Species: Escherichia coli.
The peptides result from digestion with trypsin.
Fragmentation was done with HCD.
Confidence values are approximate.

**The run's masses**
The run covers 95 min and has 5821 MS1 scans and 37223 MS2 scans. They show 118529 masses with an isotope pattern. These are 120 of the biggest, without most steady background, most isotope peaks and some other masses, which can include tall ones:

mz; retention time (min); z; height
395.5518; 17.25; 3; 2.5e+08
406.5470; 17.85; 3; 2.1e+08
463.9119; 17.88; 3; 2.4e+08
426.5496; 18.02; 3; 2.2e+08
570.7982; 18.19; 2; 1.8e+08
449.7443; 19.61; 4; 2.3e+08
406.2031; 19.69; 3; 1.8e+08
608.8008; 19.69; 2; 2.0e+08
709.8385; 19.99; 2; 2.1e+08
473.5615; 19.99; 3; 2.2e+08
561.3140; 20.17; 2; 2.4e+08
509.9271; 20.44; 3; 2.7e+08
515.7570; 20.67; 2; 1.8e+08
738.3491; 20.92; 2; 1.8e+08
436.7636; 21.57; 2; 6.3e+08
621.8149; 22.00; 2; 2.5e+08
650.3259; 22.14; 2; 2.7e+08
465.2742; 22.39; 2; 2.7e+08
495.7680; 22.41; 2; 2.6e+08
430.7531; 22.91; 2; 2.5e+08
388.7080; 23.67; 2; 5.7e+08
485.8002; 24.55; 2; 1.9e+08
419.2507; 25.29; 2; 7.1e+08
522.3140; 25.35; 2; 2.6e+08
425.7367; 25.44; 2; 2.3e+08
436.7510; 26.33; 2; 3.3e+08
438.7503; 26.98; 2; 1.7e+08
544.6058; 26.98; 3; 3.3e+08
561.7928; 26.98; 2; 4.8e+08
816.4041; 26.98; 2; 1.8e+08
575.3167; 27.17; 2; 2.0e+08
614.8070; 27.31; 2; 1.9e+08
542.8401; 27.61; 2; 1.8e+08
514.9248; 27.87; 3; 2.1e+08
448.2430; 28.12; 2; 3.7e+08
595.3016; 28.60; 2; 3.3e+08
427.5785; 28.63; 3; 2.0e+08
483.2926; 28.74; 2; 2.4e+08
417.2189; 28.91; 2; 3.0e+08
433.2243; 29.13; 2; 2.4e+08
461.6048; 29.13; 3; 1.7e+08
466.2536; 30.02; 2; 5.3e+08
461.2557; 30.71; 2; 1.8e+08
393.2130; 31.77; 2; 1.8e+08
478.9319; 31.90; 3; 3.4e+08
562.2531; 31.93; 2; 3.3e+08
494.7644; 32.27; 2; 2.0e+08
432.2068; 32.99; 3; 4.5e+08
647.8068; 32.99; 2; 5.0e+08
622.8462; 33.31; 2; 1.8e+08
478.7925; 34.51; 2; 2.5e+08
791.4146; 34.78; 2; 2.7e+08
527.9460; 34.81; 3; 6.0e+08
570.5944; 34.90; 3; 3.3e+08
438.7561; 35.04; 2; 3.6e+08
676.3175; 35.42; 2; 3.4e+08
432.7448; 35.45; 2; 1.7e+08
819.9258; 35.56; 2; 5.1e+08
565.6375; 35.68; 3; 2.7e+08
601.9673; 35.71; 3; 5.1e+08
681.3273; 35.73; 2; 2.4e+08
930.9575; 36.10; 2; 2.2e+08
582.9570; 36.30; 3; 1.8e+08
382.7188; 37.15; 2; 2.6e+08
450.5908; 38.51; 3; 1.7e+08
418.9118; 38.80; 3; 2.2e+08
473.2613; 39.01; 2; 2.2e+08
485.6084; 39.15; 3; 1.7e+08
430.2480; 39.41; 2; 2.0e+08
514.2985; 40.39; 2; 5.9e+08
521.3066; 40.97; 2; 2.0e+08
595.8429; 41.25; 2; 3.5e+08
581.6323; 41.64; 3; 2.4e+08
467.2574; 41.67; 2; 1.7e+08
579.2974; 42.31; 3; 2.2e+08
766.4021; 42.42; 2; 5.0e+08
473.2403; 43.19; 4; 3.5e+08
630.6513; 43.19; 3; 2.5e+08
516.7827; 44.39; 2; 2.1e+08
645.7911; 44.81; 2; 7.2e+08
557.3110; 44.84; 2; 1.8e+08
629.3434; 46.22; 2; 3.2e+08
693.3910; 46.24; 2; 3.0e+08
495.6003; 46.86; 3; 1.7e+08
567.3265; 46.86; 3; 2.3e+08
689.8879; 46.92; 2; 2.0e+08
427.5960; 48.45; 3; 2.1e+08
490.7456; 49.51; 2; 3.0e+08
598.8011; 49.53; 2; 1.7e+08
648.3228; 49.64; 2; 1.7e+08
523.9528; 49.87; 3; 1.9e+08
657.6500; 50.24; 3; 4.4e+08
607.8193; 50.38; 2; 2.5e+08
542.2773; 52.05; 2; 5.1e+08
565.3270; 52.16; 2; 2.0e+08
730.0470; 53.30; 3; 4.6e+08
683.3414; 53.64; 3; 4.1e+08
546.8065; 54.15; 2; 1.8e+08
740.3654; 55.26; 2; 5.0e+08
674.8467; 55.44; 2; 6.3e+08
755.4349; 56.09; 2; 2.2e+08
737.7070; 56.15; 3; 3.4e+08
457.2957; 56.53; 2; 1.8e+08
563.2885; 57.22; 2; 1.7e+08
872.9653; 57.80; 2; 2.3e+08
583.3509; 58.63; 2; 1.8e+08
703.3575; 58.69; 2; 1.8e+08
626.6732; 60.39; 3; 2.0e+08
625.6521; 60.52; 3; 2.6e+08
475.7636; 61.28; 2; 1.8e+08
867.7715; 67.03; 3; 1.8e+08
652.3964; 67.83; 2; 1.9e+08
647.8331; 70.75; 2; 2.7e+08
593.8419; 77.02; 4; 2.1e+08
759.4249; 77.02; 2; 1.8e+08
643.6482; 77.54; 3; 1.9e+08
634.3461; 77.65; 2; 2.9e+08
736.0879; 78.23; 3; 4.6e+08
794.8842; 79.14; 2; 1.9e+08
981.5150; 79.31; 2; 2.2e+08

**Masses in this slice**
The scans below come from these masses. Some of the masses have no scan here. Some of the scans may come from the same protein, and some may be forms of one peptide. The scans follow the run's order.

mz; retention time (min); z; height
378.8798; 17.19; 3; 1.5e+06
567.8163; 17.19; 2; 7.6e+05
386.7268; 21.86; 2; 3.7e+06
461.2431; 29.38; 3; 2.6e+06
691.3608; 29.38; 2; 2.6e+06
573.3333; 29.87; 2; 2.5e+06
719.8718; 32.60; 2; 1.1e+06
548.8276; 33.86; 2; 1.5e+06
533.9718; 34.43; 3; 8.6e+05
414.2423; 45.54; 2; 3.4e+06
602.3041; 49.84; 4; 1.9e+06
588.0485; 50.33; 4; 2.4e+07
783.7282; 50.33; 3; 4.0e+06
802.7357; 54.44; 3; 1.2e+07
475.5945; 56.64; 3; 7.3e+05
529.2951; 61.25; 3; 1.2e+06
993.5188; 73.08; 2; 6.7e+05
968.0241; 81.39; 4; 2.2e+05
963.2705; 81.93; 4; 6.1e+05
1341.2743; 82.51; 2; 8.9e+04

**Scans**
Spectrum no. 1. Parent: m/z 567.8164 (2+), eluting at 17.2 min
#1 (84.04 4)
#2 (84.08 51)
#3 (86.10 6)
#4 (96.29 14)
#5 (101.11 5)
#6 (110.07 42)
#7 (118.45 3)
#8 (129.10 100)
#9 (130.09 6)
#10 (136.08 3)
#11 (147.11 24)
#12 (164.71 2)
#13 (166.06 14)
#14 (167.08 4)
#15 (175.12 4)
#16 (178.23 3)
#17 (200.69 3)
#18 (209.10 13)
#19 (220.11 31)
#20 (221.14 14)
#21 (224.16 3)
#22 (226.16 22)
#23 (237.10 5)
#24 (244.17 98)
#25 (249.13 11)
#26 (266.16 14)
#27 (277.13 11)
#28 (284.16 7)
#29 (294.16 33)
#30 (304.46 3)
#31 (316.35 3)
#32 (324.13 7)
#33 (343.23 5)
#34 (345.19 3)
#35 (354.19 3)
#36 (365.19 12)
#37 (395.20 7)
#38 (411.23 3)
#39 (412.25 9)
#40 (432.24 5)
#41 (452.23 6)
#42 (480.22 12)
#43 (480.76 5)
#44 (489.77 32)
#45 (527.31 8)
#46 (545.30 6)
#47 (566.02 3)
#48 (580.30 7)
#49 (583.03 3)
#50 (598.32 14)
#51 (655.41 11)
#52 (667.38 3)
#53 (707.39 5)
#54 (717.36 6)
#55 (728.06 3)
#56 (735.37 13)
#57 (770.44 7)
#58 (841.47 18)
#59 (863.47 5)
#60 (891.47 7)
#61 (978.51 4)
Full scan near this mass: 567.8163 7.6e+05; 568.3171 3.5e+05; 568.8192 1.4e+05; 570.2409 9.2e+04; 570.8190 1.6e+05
Explained peaks:
- 147.11: y1
- 244.17: y2
- 343.23: y3
- 527.31: y5
- 655.41: y6
- 770.44: y7
- 841.47: y8
- 489.77: y9²⁺
- 294.16: b2
- 365.19: b3
- 480.22: b4
- 891.47: b8
- 130.09: y1-NH3
- 226.16: y2-H2O
- 412.25: y4-H2O
- 480.76: y9-H2O²⁺
- 129.10: a1
- 266.16: a2
- 452.23: a4
- 863.47: a8
- 209.10: internal-HA
- 284.16: internal-PSV
- 324.13: internal-HAD
- 84.08: immonium K-NH3
- 101.11: immonium K
- 110.07: immonium H
Proposed sequence: [+57.0215]-VHADKPSVPK
Certainty: 85%
Runners-up: something else - 15%
Protein: Iron-sulfur cluster repair protein YtfE (ytfE, Q8XCH9)

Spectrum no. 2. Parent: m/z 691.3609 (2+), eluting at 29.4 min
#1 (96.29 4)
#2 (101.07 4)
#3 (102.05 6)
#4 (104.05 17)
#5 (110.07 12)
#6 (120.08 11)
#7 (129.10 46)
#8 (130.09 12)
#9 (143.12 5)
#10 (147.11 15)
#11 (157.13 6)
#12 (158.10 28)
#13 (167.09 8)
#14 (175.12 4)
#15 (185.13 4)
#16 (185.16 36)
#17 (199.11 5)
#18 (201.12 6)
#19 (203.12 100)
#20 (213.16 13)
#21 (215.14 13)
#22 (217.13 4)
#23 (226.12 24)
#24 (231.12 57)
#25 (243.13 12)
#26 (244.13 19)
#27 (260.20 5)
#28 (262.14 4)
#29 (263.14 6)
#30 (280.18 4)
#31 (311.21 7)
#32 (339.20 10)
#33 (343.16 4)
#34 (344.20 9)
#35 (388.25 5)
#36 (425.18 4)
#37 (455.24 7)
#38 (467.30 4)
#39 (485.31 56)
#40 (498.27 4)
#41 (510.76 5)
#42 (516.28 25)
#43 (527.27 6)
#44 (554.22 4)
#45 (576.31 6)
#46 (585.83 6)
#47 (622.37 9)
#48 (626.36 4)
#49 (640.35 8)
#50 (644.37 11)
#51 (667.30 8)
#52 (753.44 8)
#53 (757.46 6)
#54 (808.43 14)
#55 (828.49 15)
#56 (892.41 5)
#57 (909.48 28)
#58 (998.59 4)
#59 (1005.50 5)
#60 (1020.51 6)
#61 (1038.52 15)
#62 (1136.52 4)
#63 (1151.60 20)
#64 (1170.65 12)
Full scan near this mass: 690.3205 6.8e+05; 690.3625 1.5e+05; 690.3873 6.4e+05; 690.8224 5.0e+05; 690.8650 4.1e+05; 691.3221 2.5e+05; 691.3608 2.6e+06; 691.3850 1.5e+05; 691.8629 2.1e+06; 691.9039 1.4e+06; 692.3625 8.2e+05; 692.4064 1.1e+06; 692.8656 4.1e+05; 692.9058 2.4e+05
Explained peaks:
- 147.11: y1
- 260.20: y2
- 388.25: y4
- 485.31: y5
- 622.37: y6
- 808.43: y8
- 909.48: y9
- 455.24: y9²⁺
- 1038.52: y10
- 1151.60: y11
- 576.31: y11²⁺
- 231.12: b2
- 344.20: b3
- 129.10: y1-H2O
- 130.09: y1-NH3
- 1020.51: y10-H2O
- 510.76: y10-H2O²⁺
- 203.12: a2
- 157.13: internal-AL-CO
- 185.13: internal-AL
- 215.14: internal-LE-CO
- 226.12: internal-PGA
- 243.13: internal-LE
- 339.20: internal-PGAL
- 425.18: internal-TGEH
- 102.05: immonium E
- 104.05: immonium M
- 110.07: immonium H
Proposed sequence: MVLETGEHPGALK
Certainty: 99%
Runners-up: none
Protein: Pyrroline-5-carboxylate reductase (proC, P0A9L8)
Looks chimeric with: IVGDGIAIKPTGNK (2+, m/z 691.90): b2 213.16, y5 516.28, y6 644.37, y7 757.46, y8 828.49, y10 998.59, y12 1170.65

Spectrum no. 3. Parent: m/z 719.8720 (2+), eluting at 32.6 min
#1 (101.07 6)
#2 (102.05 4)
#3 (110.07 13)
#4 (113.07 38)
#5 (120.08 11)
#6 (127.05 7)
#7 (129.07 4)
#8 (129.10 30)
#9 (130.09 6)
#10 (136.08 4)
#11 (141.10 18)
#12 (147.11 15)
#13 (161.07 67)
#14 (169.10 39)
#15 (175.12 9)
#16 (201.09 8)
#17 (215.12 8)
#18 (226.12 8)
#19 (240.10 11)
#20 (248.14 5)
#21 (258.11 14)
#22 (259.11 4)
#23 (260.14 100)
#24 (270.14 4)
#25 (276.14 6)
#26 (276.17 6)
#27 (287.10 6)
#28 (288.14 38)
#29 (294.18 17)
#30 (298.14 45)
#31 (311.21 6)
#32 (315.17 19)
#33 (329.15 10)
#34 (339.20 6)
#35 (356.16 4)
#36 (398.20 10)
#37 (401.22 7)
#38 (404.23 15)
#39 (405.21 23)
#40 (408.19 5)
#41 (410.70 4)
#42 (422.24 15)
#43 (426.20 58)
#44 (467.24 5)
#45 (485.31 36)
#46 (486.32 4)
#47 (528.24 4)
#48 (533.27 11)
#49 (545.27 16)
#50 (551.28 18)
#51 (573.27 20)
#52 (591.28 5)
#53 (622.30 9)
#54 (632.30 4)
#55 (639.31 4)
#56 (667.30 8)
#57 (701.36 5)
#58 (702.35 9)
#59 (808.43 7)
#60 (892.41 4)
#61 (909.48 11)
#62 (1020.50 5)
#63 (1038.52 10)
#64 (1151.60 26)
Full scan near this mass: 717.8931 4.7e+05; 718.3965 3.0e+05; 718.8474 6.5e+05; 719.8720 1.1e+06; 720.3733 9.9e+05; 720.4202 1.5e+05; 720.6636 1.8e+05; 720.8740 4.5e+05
Relative to scan 2, the neutral mass is about 57.02 Da heavier. The peaks in common include scan 2's y1, y5, y8, y9, y10 and y11. Shifted by that mass: that scan's b2 to 288.14, b3 to 401.22.
Explained peaks:
- 147.11: y1
- 485.31: y5
- 808.43: y8
- 909.48: y9
- 1038.52: y10
- 1151.60: y11
- 288.14: b2
- 401.22: b3
- 129.10: y1-H2O
- 130.09: y1-NH3
- 1020.50: y10-H2O
- 161.07: a1
- 260.14: a2
- 226.12: internal-PGA
- 339.20: internal-PGAL
- 102.05: immonium E
- 110.07: immonium H
Proposed sequence: [+57.0215]-MVLETGEHPGALK
Certainty: 55%
Runners-up: M[+57.0215]VLETGEHPGALK - 5%; something else - 40%
Protein: Pyrroline-5-carboxylate reductase (proC, P0A9L8), if the peptide is right

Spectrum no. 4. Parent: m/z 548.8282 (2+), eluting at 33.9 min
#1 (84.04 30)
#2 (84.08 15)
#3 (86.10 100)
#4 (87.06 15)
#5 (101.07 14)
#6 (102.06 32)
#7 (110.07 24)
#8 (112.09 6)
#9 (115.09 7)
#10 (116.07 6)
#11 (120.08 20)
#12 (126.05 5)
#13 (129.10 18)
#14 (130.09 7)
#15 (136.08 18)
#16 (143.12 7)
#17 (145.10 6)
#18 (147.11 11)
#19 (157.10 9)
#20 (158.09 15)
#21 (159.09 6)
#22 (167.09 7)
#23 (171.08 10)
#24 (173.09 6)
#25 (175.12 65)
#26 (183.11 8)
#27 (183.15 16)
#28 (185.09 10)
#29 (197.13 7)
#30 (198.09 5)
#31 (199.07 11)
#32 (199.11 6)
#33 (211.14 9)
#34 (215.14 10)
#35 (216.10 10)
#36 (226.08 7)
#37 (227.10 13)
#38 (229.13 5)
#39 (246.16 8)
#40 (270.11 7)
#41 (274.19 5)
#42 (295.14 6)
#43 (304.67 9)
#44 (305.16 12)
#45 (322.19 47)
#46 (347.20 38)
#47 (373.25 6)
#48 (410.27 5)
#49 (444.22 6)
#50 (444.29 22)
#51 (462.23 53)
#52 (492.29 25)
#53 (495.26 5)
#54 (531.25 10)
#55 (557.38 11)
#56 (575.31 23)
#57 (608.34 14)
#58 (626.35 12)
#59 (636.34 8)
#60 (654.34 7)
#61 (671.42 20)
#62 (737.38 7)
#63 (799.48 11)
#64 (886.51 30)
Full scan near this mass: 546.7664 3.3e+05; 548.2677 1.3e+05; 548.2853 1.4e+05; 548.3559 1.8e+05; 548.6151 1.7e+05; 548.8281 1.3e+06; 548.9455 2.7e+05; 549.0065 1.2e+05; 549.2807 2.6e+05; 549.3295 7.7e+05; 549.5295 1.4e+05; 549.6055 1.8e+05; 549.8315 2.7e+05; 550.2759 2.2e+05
Explained peaks:
- 175.12: y1
- 274.19: y2
- 373.25: y3
- 444.29: y4
- 557.38: y5
- 671.42: y6
- 799.48: y7
- 886.51: y8
- 492.29: y9²⁺
- 211.14: b2
- 158.09: y1-NH3
- 636.34: b6-NH3
- 183.15: a2
- 84.04: immonium Q-NH3
- 86.10: immonium L/I
- 87.06: immonium N
- 101.07: immonium Q
- 112.09: immonium R-NH3
Proposed sequence: LPSQNIAVVR
Certainty: 99%
Runners-up: none
Protein: Phosphate-binding protein PstS (pstS, P0AG82)

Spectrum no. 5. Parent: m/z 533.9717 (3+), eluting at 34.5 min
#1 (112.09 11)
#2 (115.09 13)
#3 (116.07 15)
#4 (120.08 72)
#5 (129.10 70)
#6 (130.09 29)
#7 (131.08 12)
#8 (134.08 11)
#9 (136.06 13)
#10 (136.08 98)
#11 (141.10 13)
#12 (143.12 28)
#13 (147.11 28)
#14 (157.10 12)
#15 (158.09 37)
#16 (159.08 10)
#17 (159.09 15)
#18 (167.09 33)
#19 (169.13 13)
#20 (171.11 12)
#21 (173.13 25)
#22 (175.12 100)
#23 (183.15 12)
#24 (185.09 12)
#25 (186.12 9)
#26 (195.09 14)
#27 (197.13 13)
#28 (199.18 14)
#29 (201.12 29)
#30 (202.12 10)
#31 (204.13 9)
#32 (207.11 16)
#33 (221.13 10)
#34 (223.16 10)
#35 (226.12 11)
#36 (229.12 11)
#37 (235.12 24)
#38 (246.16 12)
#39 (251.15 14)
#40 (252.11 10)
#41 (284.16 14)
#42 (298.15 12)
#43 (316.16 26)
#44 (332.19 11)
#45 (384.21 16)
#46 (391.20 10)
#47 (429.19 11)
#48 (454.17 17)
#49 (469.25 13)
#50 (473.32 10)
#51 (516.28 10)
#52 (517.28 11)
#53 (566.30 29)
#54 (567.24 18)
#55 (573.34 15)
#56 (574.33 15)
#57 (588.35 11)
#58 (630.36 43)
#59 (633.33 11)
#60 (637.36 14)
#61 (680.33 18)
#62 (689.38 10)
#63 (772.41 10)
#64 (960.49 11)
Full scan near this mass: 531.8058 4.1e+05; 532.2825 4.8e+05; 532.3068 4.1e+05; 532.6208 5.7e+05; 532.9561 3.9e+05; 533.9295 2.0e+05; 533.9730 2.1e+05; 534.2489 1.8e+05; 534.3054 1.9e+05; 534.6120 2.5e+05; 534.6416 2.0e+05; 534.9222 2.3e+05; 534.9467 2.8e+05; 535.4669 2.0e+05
Explained peaks:
- 147.11: y1
- 332.19: y3
- 469.25: y4
- 566.30: y5
- 637.36: b5
- 129.10: y1-H2O
- 130.09: y1-NH3
- 201.12: y2-NH3
- 120.08: immonium F
- 136.08: immonium Y
Proposed sequence: KFYVVVNIAPHNAK
Certainty: 90%
Runners-up: none
Protein: tRNA hydroxylation protein P (trhP, P76403)

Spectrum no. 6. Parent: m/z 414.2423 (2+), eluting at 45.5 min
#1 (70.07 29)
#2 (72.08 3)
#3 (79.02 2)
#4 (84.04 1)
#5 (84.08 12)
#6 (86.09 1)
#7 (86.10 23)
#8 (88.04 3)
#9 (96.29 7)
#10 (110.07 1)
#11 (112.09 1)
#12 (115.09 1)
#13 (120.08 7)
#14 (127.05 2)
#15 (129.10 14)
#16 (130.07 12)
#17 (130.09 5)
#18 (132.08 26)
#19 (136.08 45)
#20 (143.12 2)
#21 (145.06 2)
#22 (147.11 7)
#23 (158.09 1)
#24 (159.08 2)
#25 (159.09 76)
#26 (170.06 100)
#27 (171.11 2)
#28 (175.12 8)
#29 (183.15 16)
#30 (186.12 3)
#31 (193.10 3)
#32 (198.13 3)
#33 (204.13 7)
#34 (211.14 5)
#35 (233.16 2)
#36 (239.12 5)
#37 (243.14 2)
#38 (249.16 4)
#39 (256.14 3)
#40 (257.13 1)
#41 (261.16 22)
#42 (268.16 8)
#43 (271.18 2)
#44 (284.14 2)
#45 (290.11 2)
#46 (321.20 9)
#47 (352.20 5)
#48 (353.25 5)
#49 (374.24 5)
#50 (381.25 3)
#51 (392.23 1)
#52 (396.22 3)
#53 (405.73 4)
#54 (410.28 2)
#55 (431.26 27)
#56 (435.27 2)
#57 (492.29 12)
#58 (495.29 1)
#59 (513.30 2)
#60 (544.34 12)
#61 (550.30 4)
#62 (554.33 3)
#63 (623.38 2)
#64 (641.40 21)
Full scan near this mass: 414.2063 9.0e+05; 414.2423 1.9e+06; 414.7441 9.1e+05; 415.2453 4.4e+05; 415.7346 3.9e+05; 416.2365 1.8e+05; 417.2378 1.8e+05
Explained peaks:
- 147.11: y1
- 204.13: y2
- 261.16: y3
- 374.24: y4
- 431.26: y5
- 544.34: y6
- 641.40: y7
- 321.20: y7²⁺
- 284.14: b2
- 129.10: y1-H2O
- 130.09: y1-NH3
- 186.12: y2-H2O
- 243.14: y3-H2O
- 256.14: a2
- 405.73: precursor-NH3²⁺
- 143.12: internal-IG-CO
- 171.11: internal-IG
- 183.15: internal-PI-CO
- 211.14: internal-PI
- 268.16: internal-PIG
- 381.25: internal-PIGL
- 495.29: internal-PIGLGG
- 70.07: immonium P
- 84.08: immonium K-NH3
- 86.10: immonium L/I
- 159.09: immonium W
Proposed sequence: WPIGLGGK
Certainty: 99%
Runners-up: none
Protein: Phosphate-binding protein PstS (pstS, P0AG82)

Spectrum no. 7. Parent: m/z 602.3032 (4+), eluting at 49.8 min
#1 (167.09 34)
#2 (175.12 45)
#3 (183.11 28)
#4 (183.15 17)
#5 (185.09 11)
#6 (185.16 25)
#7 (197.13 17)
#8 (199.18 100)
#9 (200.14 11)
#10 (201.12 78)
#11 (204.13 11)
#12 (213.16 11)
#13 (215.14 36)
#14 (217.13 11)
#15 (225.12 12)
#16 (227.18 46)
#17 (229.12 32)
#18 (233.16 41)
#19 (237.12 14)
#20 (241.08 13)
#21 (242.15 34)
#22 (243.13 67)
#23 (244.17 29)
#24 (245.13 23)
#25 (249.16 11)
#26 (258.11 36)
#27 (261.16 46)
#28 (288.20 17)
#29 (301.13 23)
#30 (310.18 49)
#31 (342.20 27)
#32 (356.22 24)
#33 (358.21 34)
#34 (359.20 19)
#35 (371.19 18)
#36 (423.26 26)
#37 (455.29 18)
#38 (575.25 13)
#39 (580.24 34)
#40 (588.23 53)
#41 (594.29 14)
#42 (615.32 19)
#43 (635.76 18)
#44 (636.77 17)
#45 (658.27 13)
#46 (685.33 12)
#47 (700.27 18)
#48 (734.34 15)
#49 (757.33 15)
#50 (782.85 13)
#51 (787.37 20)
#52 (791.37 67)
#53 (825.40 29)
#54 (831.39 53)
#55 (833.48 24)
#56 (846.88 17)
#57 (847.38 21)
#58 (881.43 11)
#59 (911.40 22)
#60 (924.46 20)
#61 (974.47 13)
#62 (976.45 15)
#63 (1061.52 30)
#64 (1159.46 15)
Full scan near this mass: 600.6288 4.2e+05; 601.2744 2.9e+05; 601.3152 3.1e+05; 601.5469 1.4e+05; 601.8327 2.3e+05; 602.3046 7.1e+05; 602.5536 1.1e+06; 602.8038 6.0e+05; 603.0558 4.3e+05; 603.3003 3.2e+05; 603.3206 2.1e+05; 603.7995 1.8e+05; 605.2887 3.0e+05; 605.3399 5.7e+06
Explained peaks:
- 310.18: y2
- 423.26: y3
- 825.40: y7
- 924.46: y8
- 1061.52: y9
- 685.33: y11²⁺
- 791.37: y13²⁺
- 976.45: y16²⁺
- 227.18: b2
- 356.22: b3
- 455.29: b4
- 782.85: y13-NH3²⁺
- 846.88: y14-H2O²⁺
- 911.40: y15-NH3²⁺
- 199.18: a2
- 342.20: internal-LEV
- 371.19: internal-LQE
- 658.27: internal-PDNH[+57.0215]H
- 847.38: y14-H2O²⁺ M+1
Proposed sequence: ILEVLQEPDNH[+57.0215]HVSAEDLYK
Certainty: 65%
Runners-up: something else - 35%
Protein: Ferric uptake regulation protein (fur, P0A9B1), if the peptide is right

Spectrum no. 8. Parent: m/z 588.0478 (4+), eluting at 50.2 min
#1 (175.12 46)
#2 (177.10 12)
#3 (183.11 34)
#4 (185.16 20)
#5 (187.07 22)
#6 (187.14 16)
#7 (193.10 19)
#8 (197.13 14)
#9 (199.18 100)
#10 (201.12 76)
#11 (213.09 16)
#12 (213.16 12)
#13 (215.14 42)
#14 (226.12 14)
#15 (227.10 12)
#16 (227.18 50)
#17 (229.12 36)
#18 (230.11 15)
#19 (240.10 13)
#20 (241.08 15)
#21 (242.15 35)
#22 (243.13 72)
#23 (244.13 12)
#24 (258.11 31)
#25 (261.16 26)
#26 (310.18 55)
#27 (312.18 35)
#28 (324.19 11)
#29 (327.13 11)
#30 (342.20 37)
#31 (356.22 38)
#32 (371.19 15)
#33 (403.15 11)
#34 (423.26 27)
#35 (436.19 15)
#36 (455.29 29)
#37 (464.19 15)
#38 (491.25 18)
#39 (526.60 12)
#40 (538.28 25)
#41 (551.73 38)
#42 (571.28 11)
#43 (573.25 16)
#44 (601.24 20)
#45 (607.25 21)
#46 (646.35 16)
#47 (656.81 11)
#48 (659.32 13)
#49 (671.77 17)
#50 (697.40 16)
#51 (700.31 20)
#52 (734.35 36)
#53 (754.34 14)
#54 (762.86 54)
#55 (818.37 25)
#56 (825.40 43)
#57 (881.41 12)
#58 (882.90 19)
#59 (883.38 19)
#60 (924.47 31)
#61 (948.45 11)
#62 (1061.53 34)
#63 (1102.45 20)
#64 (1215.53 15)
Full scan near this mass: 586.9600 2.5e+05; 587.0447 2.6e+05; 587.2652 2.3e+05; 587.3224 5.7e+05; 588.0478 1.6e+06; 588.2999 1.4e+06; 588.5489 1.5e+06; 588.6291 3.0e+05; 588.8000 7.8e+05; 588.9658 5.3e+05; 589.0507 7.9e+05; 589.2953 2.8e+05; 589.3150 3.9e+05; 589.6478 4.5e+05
Explained peaks:
- 310.18: y2
- 423.26: y3
- 825.40: y7
- 924.47: y8
- 1061.53: y9
- 656.81: y11²⁺
- 762.86: y13²⁺
- 227.18: b2
- 356.22: b3
- 455.29: b4
- 754.34: y13-NH3²⁺
- 818.37: y14-H2O²⁺
- 882.90: y15-NH3²⁺
- 199.18: a2
- 324.19: internal-LEV-H2O
- 327.13: internal-PDN
- 342.20: internal-LEV
- 371.19: internal-LQE
- 403.15: internal-SAED
- 464.19: internal-PDNH
- 700.31: internal-PDNHHV
Proposed sequence: ILEVLQEPDNHHVSAEDLYK
Certainty: 99%
Runners-up: none
Protein: Ferric uptake regulation protein (fur, P0A9B1)

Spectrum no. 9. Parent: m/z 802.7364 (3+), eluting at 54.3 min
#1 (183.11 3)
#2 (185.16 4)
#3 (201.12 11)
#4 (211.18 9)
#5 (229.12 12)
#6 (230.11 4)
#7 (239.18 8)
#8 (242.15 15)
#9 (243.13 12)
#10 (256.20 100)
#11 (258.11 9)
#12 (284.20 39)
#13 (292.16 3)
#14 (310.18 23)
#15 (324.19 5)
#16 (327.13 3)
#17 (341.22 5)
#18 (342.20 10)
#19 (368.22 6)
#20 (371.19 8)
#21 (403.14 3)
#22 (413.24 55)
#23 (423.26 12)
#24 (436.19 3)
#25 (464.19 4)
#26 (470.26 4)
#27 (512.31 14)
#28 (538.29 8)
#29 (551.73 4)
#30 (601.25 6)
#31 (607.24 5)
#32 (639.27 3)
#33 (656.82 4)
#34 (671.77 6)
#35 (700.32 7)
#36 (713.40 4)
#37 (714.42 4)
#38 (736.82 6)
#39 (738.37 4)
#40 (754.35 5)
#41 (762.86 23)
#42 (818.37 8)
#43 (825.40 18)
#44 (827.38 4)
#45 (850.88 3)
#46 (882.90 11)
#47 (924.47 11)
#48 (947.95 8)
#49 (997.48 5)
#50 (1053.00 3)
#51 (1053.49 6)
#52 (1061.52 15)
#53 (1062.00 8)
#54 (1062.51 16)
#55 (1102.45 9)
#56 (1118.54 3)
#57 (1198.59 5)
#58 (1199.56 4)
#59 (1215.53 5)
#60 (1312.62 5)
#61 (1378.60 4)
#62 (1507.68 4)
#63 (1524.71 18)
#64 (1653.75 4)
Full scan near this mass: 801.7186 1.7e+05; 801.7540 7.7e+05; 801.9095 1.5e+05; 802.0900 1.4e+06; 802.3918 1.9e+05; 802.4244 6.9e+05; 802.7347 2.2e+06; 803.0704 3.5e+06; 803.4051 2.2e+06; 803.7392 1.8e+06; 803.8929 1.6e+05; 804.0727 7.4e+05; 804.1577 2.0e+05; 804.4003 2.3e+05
Compared with scan 8, this peptide measures about 57.03 Da heavier. The peaks in common include that scan's y2, y3, y7, y8, y9, y11²⁺ and y13²⁺. Moved by the same mass: scan 8's b2 to 284.20, b3 to 413.24, b4 to 512.31.
Explained peaks:
- 310.18: y2
- 423.26: y3
- 538.29: y4
- 738.37: y6
- 825.40: y7
- 924.47: y8
- 1061.52: y9
- 1198.59: y10
- 1312.62: y11
- 656.82: y11²⁺
- 1524.71: y13
- 762.86: y13²⁺
- 1653.75: y14
- 827.38: y14²⁺
- 947.95: y16²⁺
- 997.48: y17²⁺
- 1062.00: y18²⁺
- 1118.54: y19²⁺
- 284.20: b2
- 413.24: b3
- 512.31: b4
- 292.16: y2-H2O
- 1507.68: y13-NH3
- 754.35: y13-NH3²⁺
- 818.37: y14-H2O²⁺
- 882.90: y15-NH3²⁺
- 1053.00: y18-H2O²⁺
- 1053.49: y18-NH3²⁺
- 256.20: a2
- 201.12: internal-EV-CO
- 229.12: internal-EV
- 230.11: internal-QE-CO
- 242.15: internal-LQ
- 243.13: internal-LE
- 258.11: internal-QE
- 324.19: internal-LEV-H2O
- 327.13: internal-PDN
- 341.22: internal-VLQ
- 342.20: internal-LEV
- 371.19: internal-LQE
- 403.14: internal-SAED
- 464.19: internal-PDNH
- 470.26: internal-EVLQ
- 601.25: internal-PDNHH
- 700.32: internal-PDNHHV
- 1062.51: y18²⁺ M+1
Proposed sequence: [+57.0215]-ILEVLQEPDNHHVSAEDLYK
Certainty: 85%
Runners-up: something else - 15%
Protein: Ferric uptake regulation protein (fur, P0A9B1)

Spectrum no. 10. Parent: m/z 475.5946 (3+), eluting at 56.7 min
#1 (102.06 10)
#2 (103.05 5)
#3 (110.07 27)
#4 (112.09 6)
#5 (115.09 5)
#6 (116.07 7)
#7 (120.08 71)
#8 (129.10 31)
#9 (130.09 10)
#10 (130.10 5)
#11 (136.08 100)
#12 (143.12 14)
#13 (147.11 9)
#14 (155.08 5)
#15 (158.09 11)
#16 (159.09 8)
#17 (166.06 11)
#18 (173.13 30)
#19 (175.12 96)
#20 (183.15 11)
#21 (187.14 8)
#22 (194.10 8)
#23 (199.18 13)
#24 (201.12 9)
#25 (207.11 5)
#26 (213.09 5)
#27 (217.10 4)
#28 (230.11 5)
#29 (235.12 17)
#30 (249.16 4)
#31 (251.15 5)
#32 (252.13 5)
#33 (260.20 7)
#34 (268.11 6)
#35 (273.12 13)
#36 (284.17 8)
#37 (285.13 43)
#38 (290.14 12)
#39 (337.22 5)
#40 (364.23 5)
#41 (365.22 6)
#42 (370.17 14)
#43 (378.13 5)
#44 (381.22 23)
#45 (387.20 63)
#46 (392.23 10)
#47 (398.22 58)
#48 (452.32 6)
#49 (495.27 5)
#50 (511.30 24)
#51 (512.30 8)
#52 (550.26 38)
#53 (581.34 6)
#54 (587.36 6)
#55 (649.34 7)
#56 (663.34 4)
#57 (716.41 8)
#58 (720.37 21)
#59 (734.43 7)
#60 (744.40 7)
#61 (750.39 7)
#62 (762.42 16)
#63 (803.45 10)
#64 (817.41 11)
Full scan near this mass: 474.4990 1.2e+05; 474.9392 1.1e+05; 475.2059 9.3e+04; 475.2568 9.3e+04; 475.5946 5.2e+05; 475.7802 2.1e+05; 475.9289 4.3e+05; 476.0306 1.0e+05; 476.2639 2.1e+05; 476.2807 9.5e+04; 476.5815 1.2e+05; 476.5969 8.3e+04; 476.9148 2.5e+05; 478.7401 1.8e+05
Explained peaks:
- 175.12: y1
- 290.14: y2
- 387.20: y3
- 194.10: y3²⁺
- 550.26: y4
- 663.34: y5
- 720.37: y6
- 817.41: y7
- 285.13: b2
- 398.22: b3
- 511.30: b4
- 762.42: b7
- 158.09: y1-NH3
- 273.12: y2-NH3
- 370.17: y3-NH3
- 734.43: a7
- 155.08: internal-PG
- 213.09: internal-PD
- 251.15: internal-HI
- 252.13: internal-PPG
- 364.23: internal-HIL
- 365.22: internal-LPPG
- 110.07: immonium H
- 112.09: immonium R-NH3
- 120.08: immonium F
- 136.08: immonium Y
Proposed sequence: FHILPPGIYPDR
Certainty: 99%
Runners-up: none
Protein: Glucosyltransferase I (waaG, Q8XDB7)

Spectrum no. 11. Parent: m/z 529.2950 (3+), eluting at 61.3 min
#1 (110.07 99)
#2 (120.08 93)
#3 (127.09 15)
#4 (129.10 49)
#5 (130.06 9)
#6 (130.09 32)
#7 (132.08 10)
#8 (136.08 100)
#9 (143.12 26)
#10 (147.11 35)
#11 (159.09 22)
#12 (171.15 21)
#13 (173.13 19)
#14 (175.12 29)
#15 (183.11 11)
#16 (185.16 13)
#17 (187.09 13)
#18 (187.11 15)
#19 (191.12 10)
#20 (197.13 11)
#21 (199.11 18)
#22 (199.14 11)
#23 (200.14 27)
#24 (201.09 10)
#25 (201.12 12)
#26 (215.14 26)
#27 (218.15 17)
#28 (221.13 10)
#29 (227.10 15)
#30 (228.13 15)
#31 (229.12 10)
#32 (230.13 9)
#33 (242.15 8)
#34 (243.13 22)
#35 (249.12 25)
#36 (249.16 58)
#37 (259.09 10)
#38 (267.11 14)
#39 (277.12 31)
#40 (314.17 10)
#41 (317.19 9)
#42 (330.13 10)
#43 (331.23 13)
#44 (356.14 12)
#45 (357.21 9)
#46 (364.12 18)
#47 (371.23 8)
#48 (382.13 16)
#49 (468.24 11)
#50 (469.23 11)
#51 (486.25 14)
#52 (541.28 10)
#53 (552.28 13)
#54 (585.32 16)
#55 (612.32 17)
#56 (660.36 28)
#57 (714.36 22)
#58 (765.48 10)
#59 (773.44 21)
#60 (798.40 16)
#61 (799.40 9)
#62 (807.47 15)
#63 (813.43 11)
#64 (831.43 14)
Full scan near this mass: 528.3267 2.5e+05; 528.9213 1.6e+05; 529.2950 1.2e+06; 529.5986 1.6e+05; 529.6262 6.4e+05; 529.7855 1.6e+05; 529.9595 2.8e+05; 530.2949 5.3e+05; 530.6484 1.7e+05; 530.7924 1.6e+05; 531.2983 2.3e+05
Explained peaks:
- 147.11: y1
- 218.15: y2
- 331.23: y3
- 660.36: y6
- 773.44: y7
- 371.23: b3
- 486.25: b4
- 585.32: b5
- 714.36: b6
- 813.43: b7
- 129.10: y1-H2O
- 130.09: y1-NH3
- 200.14: y2-H2O
- 201.12: y2-NH3
- 468.24: b4-H2O
- 469.23: b4-NH3
Proposed sequence: KELDVEVIEAELAK
Certainty: 99%
Runners-up: none
Protein: Iron-sulfur cluster repair protein YtfE (ytfE, Q8XCH9)

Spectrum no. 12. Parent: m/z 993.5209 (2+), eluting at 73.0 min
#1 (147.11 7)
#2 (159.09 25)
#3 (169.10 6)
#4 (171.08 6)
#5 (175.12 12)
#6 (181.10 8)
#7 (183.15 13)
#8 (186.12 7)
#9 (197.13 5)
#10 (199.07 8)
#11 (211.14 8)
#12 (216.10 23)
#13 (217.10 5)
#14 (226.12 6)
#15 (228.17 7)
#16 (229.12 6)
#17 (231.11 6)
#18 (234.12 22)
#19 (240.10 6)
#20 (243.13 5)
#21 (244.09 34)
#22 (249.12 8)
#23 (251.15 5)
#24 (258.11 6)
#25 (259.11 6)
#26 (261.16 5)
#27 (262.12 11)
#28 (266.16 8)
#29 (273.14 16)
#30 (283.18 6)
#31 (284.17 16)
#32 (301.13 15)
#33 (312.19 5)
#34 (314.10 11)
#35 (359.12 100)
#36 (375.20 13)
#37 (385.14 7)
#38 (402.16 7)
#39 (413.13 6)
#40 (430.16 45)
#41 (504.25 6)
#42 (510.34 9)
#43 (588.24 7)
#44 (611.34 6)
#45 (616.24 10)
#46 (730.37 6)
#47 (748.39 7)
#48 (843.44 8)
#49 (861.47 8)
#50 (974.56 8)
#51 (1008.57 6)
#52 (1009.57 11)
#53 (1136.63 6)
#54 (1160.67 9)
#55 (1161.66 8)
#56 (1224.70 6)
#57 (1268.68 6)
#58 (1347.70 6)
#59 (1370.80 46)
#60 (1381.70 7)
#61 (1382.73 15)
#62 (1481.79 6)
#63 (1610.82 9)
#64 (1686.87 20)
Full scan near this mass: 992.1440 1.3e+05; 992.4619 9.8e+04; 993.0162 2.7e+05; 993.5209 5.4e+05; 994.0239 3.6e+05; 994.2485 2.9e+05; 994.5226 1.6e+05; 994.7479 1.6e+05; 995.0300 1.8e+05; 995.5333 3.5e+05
Explained peaks:
- 147.11: y1
- 284.17: y2
- 510.34: y4
- 1160.67: y10
- 1370.80: y12
- 244.09: b2
- 359.12: b3
- 430.16: b4
- 616.24: b5
- 266.16: y2-H2O
- 216.10: a2
- 402.16: a4
- 588.24: a5
- 183.15: internal-PI-CO
- 211.14: internal-PI
- 231.11: internal-TF-H2O
- 249.12: internal-TF
- 251.15: internal-IH
- 261.16: internal-FI
- 312.19: internal-PIT
- 159.09: immonium W
Proposed sequence: [+57.0215]-GEDAWPITSTTFILIHK
Certainty: 70%
Runners-up: something else - 30%
Protein: Phosphate-binding protein PstS (pstS, P0AG82), if the peptide is right

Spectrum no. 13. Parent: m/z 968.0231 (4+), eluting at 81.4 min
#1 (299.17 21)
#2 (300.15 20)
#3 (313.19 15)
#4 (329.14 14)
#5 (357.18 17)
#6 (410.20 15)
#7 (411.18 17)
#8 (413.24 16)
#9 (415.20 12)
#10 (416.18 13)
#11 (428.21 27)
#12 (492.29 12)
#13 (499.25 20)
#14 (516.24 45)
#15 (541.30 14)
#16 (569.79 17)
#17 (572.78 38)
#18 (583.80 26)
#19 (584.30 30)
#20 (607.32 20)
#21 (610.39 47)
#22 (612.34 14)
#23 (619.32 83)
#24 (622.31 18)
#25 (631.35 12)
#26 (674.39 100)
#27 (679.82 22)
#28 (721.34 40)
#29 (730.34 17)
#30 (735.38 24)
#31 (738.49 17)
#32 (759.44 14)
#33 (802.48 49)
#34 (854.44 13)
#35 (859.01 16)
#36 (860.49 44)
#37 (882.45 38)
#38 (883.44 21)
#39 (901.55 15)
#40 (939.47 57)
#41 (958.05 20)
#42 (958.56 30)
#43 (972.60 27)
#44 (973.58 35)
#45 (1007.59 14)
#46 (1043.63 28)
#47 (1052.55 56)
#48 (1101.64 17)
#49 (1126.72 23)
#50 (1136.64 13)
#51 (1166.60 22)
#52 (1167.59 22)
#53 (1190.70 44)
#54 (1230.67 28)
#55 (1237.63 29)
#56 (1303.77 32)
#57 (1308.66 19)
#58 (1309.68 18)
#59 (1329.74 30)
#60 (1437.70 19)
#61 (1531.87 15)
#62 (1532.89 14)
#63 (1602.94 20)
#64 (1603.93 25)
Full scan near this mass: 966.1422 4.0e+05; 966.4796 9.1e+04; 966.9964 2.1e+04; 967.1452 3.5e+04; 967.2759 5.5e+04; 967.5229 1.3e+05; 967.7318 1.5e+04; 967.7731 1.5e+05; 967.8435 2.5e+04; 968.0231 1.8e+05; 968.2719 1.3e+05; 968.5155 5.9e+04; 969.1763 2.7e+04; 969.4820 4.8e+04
Explained peaks:
- 674.39: y6
- 802.48: y7
- 901.55: y8
- 972.60: y9
- 1043.63: y10
- 1190.70: y11
- 1303.77: y12
- 1531.87: y14
- 1602.94: y15
- 958.05: y18²⁺
- 1007.59: y19²⁺
- 492.29: b5
- 607.32: b6
- 735.38: b7
- 882.45: b8
- 939.47: b9
- 1052.55: b10
- 1166.60: b11
- 583.80: b11²⁺
- 1237.63: b12
- 619.32: b12²⁺
- 1308.66: b13
- 1437.70: b14
- 610.39: y6-CH4SO
- 738.49: y7-CH4SO
- 299.17: internal-INA
- 300.15: internal-EVA
- 313.19: internal-AQI
- 329.14: internal-AQE
- 357.18: internal-QEV
- 413.24: internal-IADI
- 415.20: internal-PGIM[+15.9949]
- 416.18: internal-ESAQ
- 428.21: internal-AQEV
- 584.30: b11²⁺ M+1
- 958.56: y18²⁺ M+1
- 1603.93: y15 M+1
Proposed sequence: VAALHDQFGINAAESAQEVAQIADIIFAAVKPGIM[+15.9949]IK as its M+3 isotope
Certainty: 95%
Runners-up: none
Protein: Pyrroline-5-carboxylate reductase (proC, P0A9L8)

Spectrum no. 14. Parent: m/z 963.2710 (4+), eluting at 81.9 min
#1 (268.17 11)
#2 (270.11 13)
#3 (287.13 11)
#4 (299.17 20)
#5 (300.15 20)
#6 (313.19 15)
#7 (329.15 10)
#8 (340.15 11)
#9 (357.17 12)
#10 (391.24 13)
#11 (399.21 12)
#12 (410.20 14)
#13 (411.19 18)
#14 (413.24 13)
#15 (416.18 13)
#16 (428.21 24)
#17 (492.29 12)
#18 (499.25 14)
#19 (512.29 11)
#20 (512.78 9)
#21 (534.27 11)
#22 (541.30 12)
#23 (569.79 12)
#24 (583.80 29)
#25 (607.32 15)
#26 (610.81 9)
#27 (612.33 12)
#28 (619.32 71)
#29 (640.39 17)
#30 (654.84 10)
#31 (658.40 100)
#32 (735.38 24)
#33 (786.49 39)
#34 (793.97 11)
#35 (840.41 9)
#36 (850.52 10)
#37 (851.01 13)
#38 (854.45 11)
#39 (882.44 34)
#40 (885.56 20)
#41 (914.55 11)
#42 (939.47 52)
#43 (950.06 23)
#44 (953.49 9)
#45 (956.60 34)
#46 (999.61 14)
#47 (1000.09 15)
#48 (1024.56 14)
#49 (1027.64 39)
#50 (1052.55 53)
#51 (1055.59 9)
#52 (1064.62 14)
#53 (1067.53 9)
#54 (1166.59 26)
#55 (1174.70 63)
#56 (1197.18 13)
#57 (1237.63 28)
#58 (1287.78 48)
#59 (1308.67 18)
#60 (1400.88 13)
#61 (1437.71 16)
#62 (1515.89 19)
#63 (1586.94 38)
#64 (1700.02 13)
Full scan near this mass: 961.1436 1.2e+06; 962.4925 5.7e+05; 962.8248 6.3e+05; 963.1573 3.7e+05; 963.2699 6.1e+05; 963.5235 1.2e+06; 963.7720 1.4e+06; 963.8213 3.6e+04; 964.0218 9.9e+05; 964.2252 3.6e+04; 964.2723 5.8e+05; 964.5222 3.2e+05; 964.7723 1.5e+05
Explained peaks:
- 391.24: y3
- 658.40: y6
- 786.49: y7
- 885.56: y8
- 956.60: y9
- 1027.64: y10
- 1174.70: y11
- 1287.78: y12
- 1400.88: y13
- 1515.89: y14
- 1586.94: y15
- 793.97: y15²⁺
- 1700.02: y16
- 850.52: y16²⁺
- 914.55: y17²⁺
- 950.06: y18²⁺
- 492.29: b5
- 607.32: b6
- 735.38: b7
- 882.44: b8
- 939.47: b9
- 1052.55: b10
- 1166.59: b11
- 583.80: b11²⁺
- 1237.63: b12
- 619.32: b12²⁺
- 1308.67: b13
- 654.84: b13²⁺
- 1437.71: b14
- 610.81: b12-NH3²⁺
- 854.45: a8
- 1024.56: a10
- 268.17: internal-PGI
- 287.13: internal-SAQ
- 299.17: internal-INA
- 300.15: internal-EVA
- 313.19: internal-AQI
- 329.15: internal-AQE
- 357.17: internal-QEV
- 399.21: internal-PGIM
- 413.24: internal-IADI
- 416.18: internal-ESAQ
- 428.21: internal-AQEV
- 512.29: internal-PGIMI
- 851.01: y16²⁺ M+1
Proposed sequence: VAALHDQFGINAAESAQEVAQIADIIFAAVKPGIMIK
Certainty: 99%
Runners-up: none
Protein: Pyrroline-5-carboxylate reductase (proC, P0A9L8)

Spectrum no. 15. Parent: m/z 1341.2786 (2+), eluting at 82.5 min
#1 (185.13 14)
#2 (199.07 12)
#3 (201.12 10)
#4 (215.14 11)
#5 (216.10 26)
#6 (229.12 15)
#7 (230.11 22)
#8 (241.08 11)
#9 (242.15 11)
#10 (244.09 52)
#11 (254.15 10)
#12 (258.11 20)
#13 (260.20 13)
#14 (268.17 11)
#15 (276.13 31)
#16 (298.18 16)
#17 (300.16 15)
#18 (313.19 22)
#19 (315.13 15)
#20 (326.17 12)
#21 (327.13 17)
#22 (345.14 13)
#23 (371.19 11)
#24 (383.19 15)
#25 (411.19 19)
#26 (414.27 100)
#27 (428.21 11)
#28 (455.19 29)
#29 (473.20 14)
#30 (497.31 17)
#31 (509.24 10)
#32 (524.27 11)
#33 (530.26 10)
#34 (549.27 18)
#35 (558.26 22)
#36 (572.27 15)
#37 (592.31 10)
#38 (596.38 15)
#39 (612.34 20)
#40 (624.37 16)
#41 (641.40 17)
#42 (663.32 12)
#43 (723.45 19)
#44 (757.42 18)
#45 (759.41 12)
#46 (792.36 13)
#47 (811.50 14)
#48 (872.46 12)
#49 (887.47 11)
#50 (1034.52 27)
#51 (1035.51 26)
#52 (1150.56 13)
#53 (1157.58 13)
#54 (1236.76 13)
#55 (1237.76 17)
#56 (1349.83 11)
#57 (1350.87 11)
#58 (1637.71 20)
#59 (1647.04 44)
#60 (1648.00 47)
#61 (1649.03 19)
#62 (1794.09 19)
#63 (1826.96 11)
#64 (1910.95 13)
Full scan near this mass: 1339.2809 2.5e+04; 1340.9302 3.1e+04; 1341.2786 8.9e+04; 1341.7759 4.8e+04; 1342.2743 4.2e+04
Explained peaks:
- 260.20: y2
- 414.27: y4
- 641.40: y6
- 811.50: y8
- 1236.76: y13
- 1349.83: y14
- 1647.04: y17
- 1794.09: y18
- 185.13: b2
- 313.19: b3
- 612.34: b6
- 759.41: b7
- 887.47: b8
- 1034.52: b9
- 624.37: y6-NH3
- 723.45: y7-NH3
- 268.17: internal-IPG
- 298.18: internal-PTV
- 300.16: internal-EGL
- 315.13: internal-QEG
- 428.21: internal-QEGL
- 1237.76: y13 M+1
Proposed sequence: LAQEGLFQFPTVIGGVVLAVNIPGLK as its M+1 isotope
Certainty: 90%
Runners-up: none
Protein: Phosphate-binding protein PstS (pstS, P0AG82)

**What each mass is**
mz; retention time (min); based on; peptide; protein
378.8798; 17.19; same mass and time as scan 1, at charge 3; [+57.0215]-VHADKPSVPK; ytfE
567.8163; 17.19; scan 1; [+57.0215]-VHADKPSVPK; ytfE
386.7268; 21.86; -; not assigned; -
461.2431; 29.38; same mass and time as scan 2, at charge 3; MVLETGEHPGALK; proC
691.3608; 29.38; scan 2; MVLETGEHPGALK; proC
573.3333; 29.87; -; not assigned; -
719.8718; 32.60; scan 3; [+57.0215]-MVLETGEHPGALK (uncertain); proC, if the peptide is right
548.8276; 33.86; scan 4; LPSQNIAVVR; pstS
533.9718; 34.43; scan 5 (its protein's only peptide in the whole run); KFYVVVNIAPHNAK; trhP (rests on one peptide)
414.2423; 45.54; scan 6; WPIGLGGK; pstS
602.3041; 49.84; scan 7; ILEVLQEPDNH[+57.0215]HVSAEDLYK (uncertain); fur, if the peptide is right
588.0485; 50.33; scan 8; ILEVLQEPDNHHVSAEDLYK; fur
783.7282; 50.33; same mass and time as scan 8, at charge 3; ILEVLQEPDNHHVSAEDLYK; fur
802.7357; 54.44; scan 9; [+57.0215]-ILEVLQEPDNHHVSAEDLYK; fur
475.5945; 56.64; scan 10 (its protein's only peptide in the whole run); FHILPPGIYPDR; waaG (rests on one peptide)
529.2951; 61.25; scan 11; KELDVEVIEAELAK; ytfE
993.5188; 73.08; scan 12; [+57.0215]-GEDAWPITSTTFILIHK (uncertain); pstS, if the peptide is right
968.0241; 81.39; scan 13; VAALHDQFGINAAESAQEVAQIADIIFAAVKPGIM[+15.9949]IK as its M+3 isotope; proC
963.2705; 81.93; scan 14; VAALHDQFGINAAESAQEVAQIADIIFAAVKPGIMIK; proC
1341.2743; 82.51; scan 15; LAQEGLFQFPTVIGGVVLAVNIPGLK as its M+1 isotope; pstS

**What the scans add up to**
- Scans 1 and 11: 2 peptides of Iron-sulfur cluster repair protein YtfE (ytfE, Q8XCH9). These scans cover residues 44-57 and 104-113 of its 220 residues.
- Scans 2, 13 and 14: 2 peptides of Pyrroline-5-carboxylate reductase (proC, P0A9L8). These scans cover residues 42-78 and 214-226 of its 269 residues. Scan 3 may belong here too.
- Scans 4, 6 and 15: 3 peptides of Phosphate-binding protein PstS (pstS, P0AG82). These scans cover residues 89-114, 150-159 and 193-200 of its 346 residues. Scan 12 may belong here too.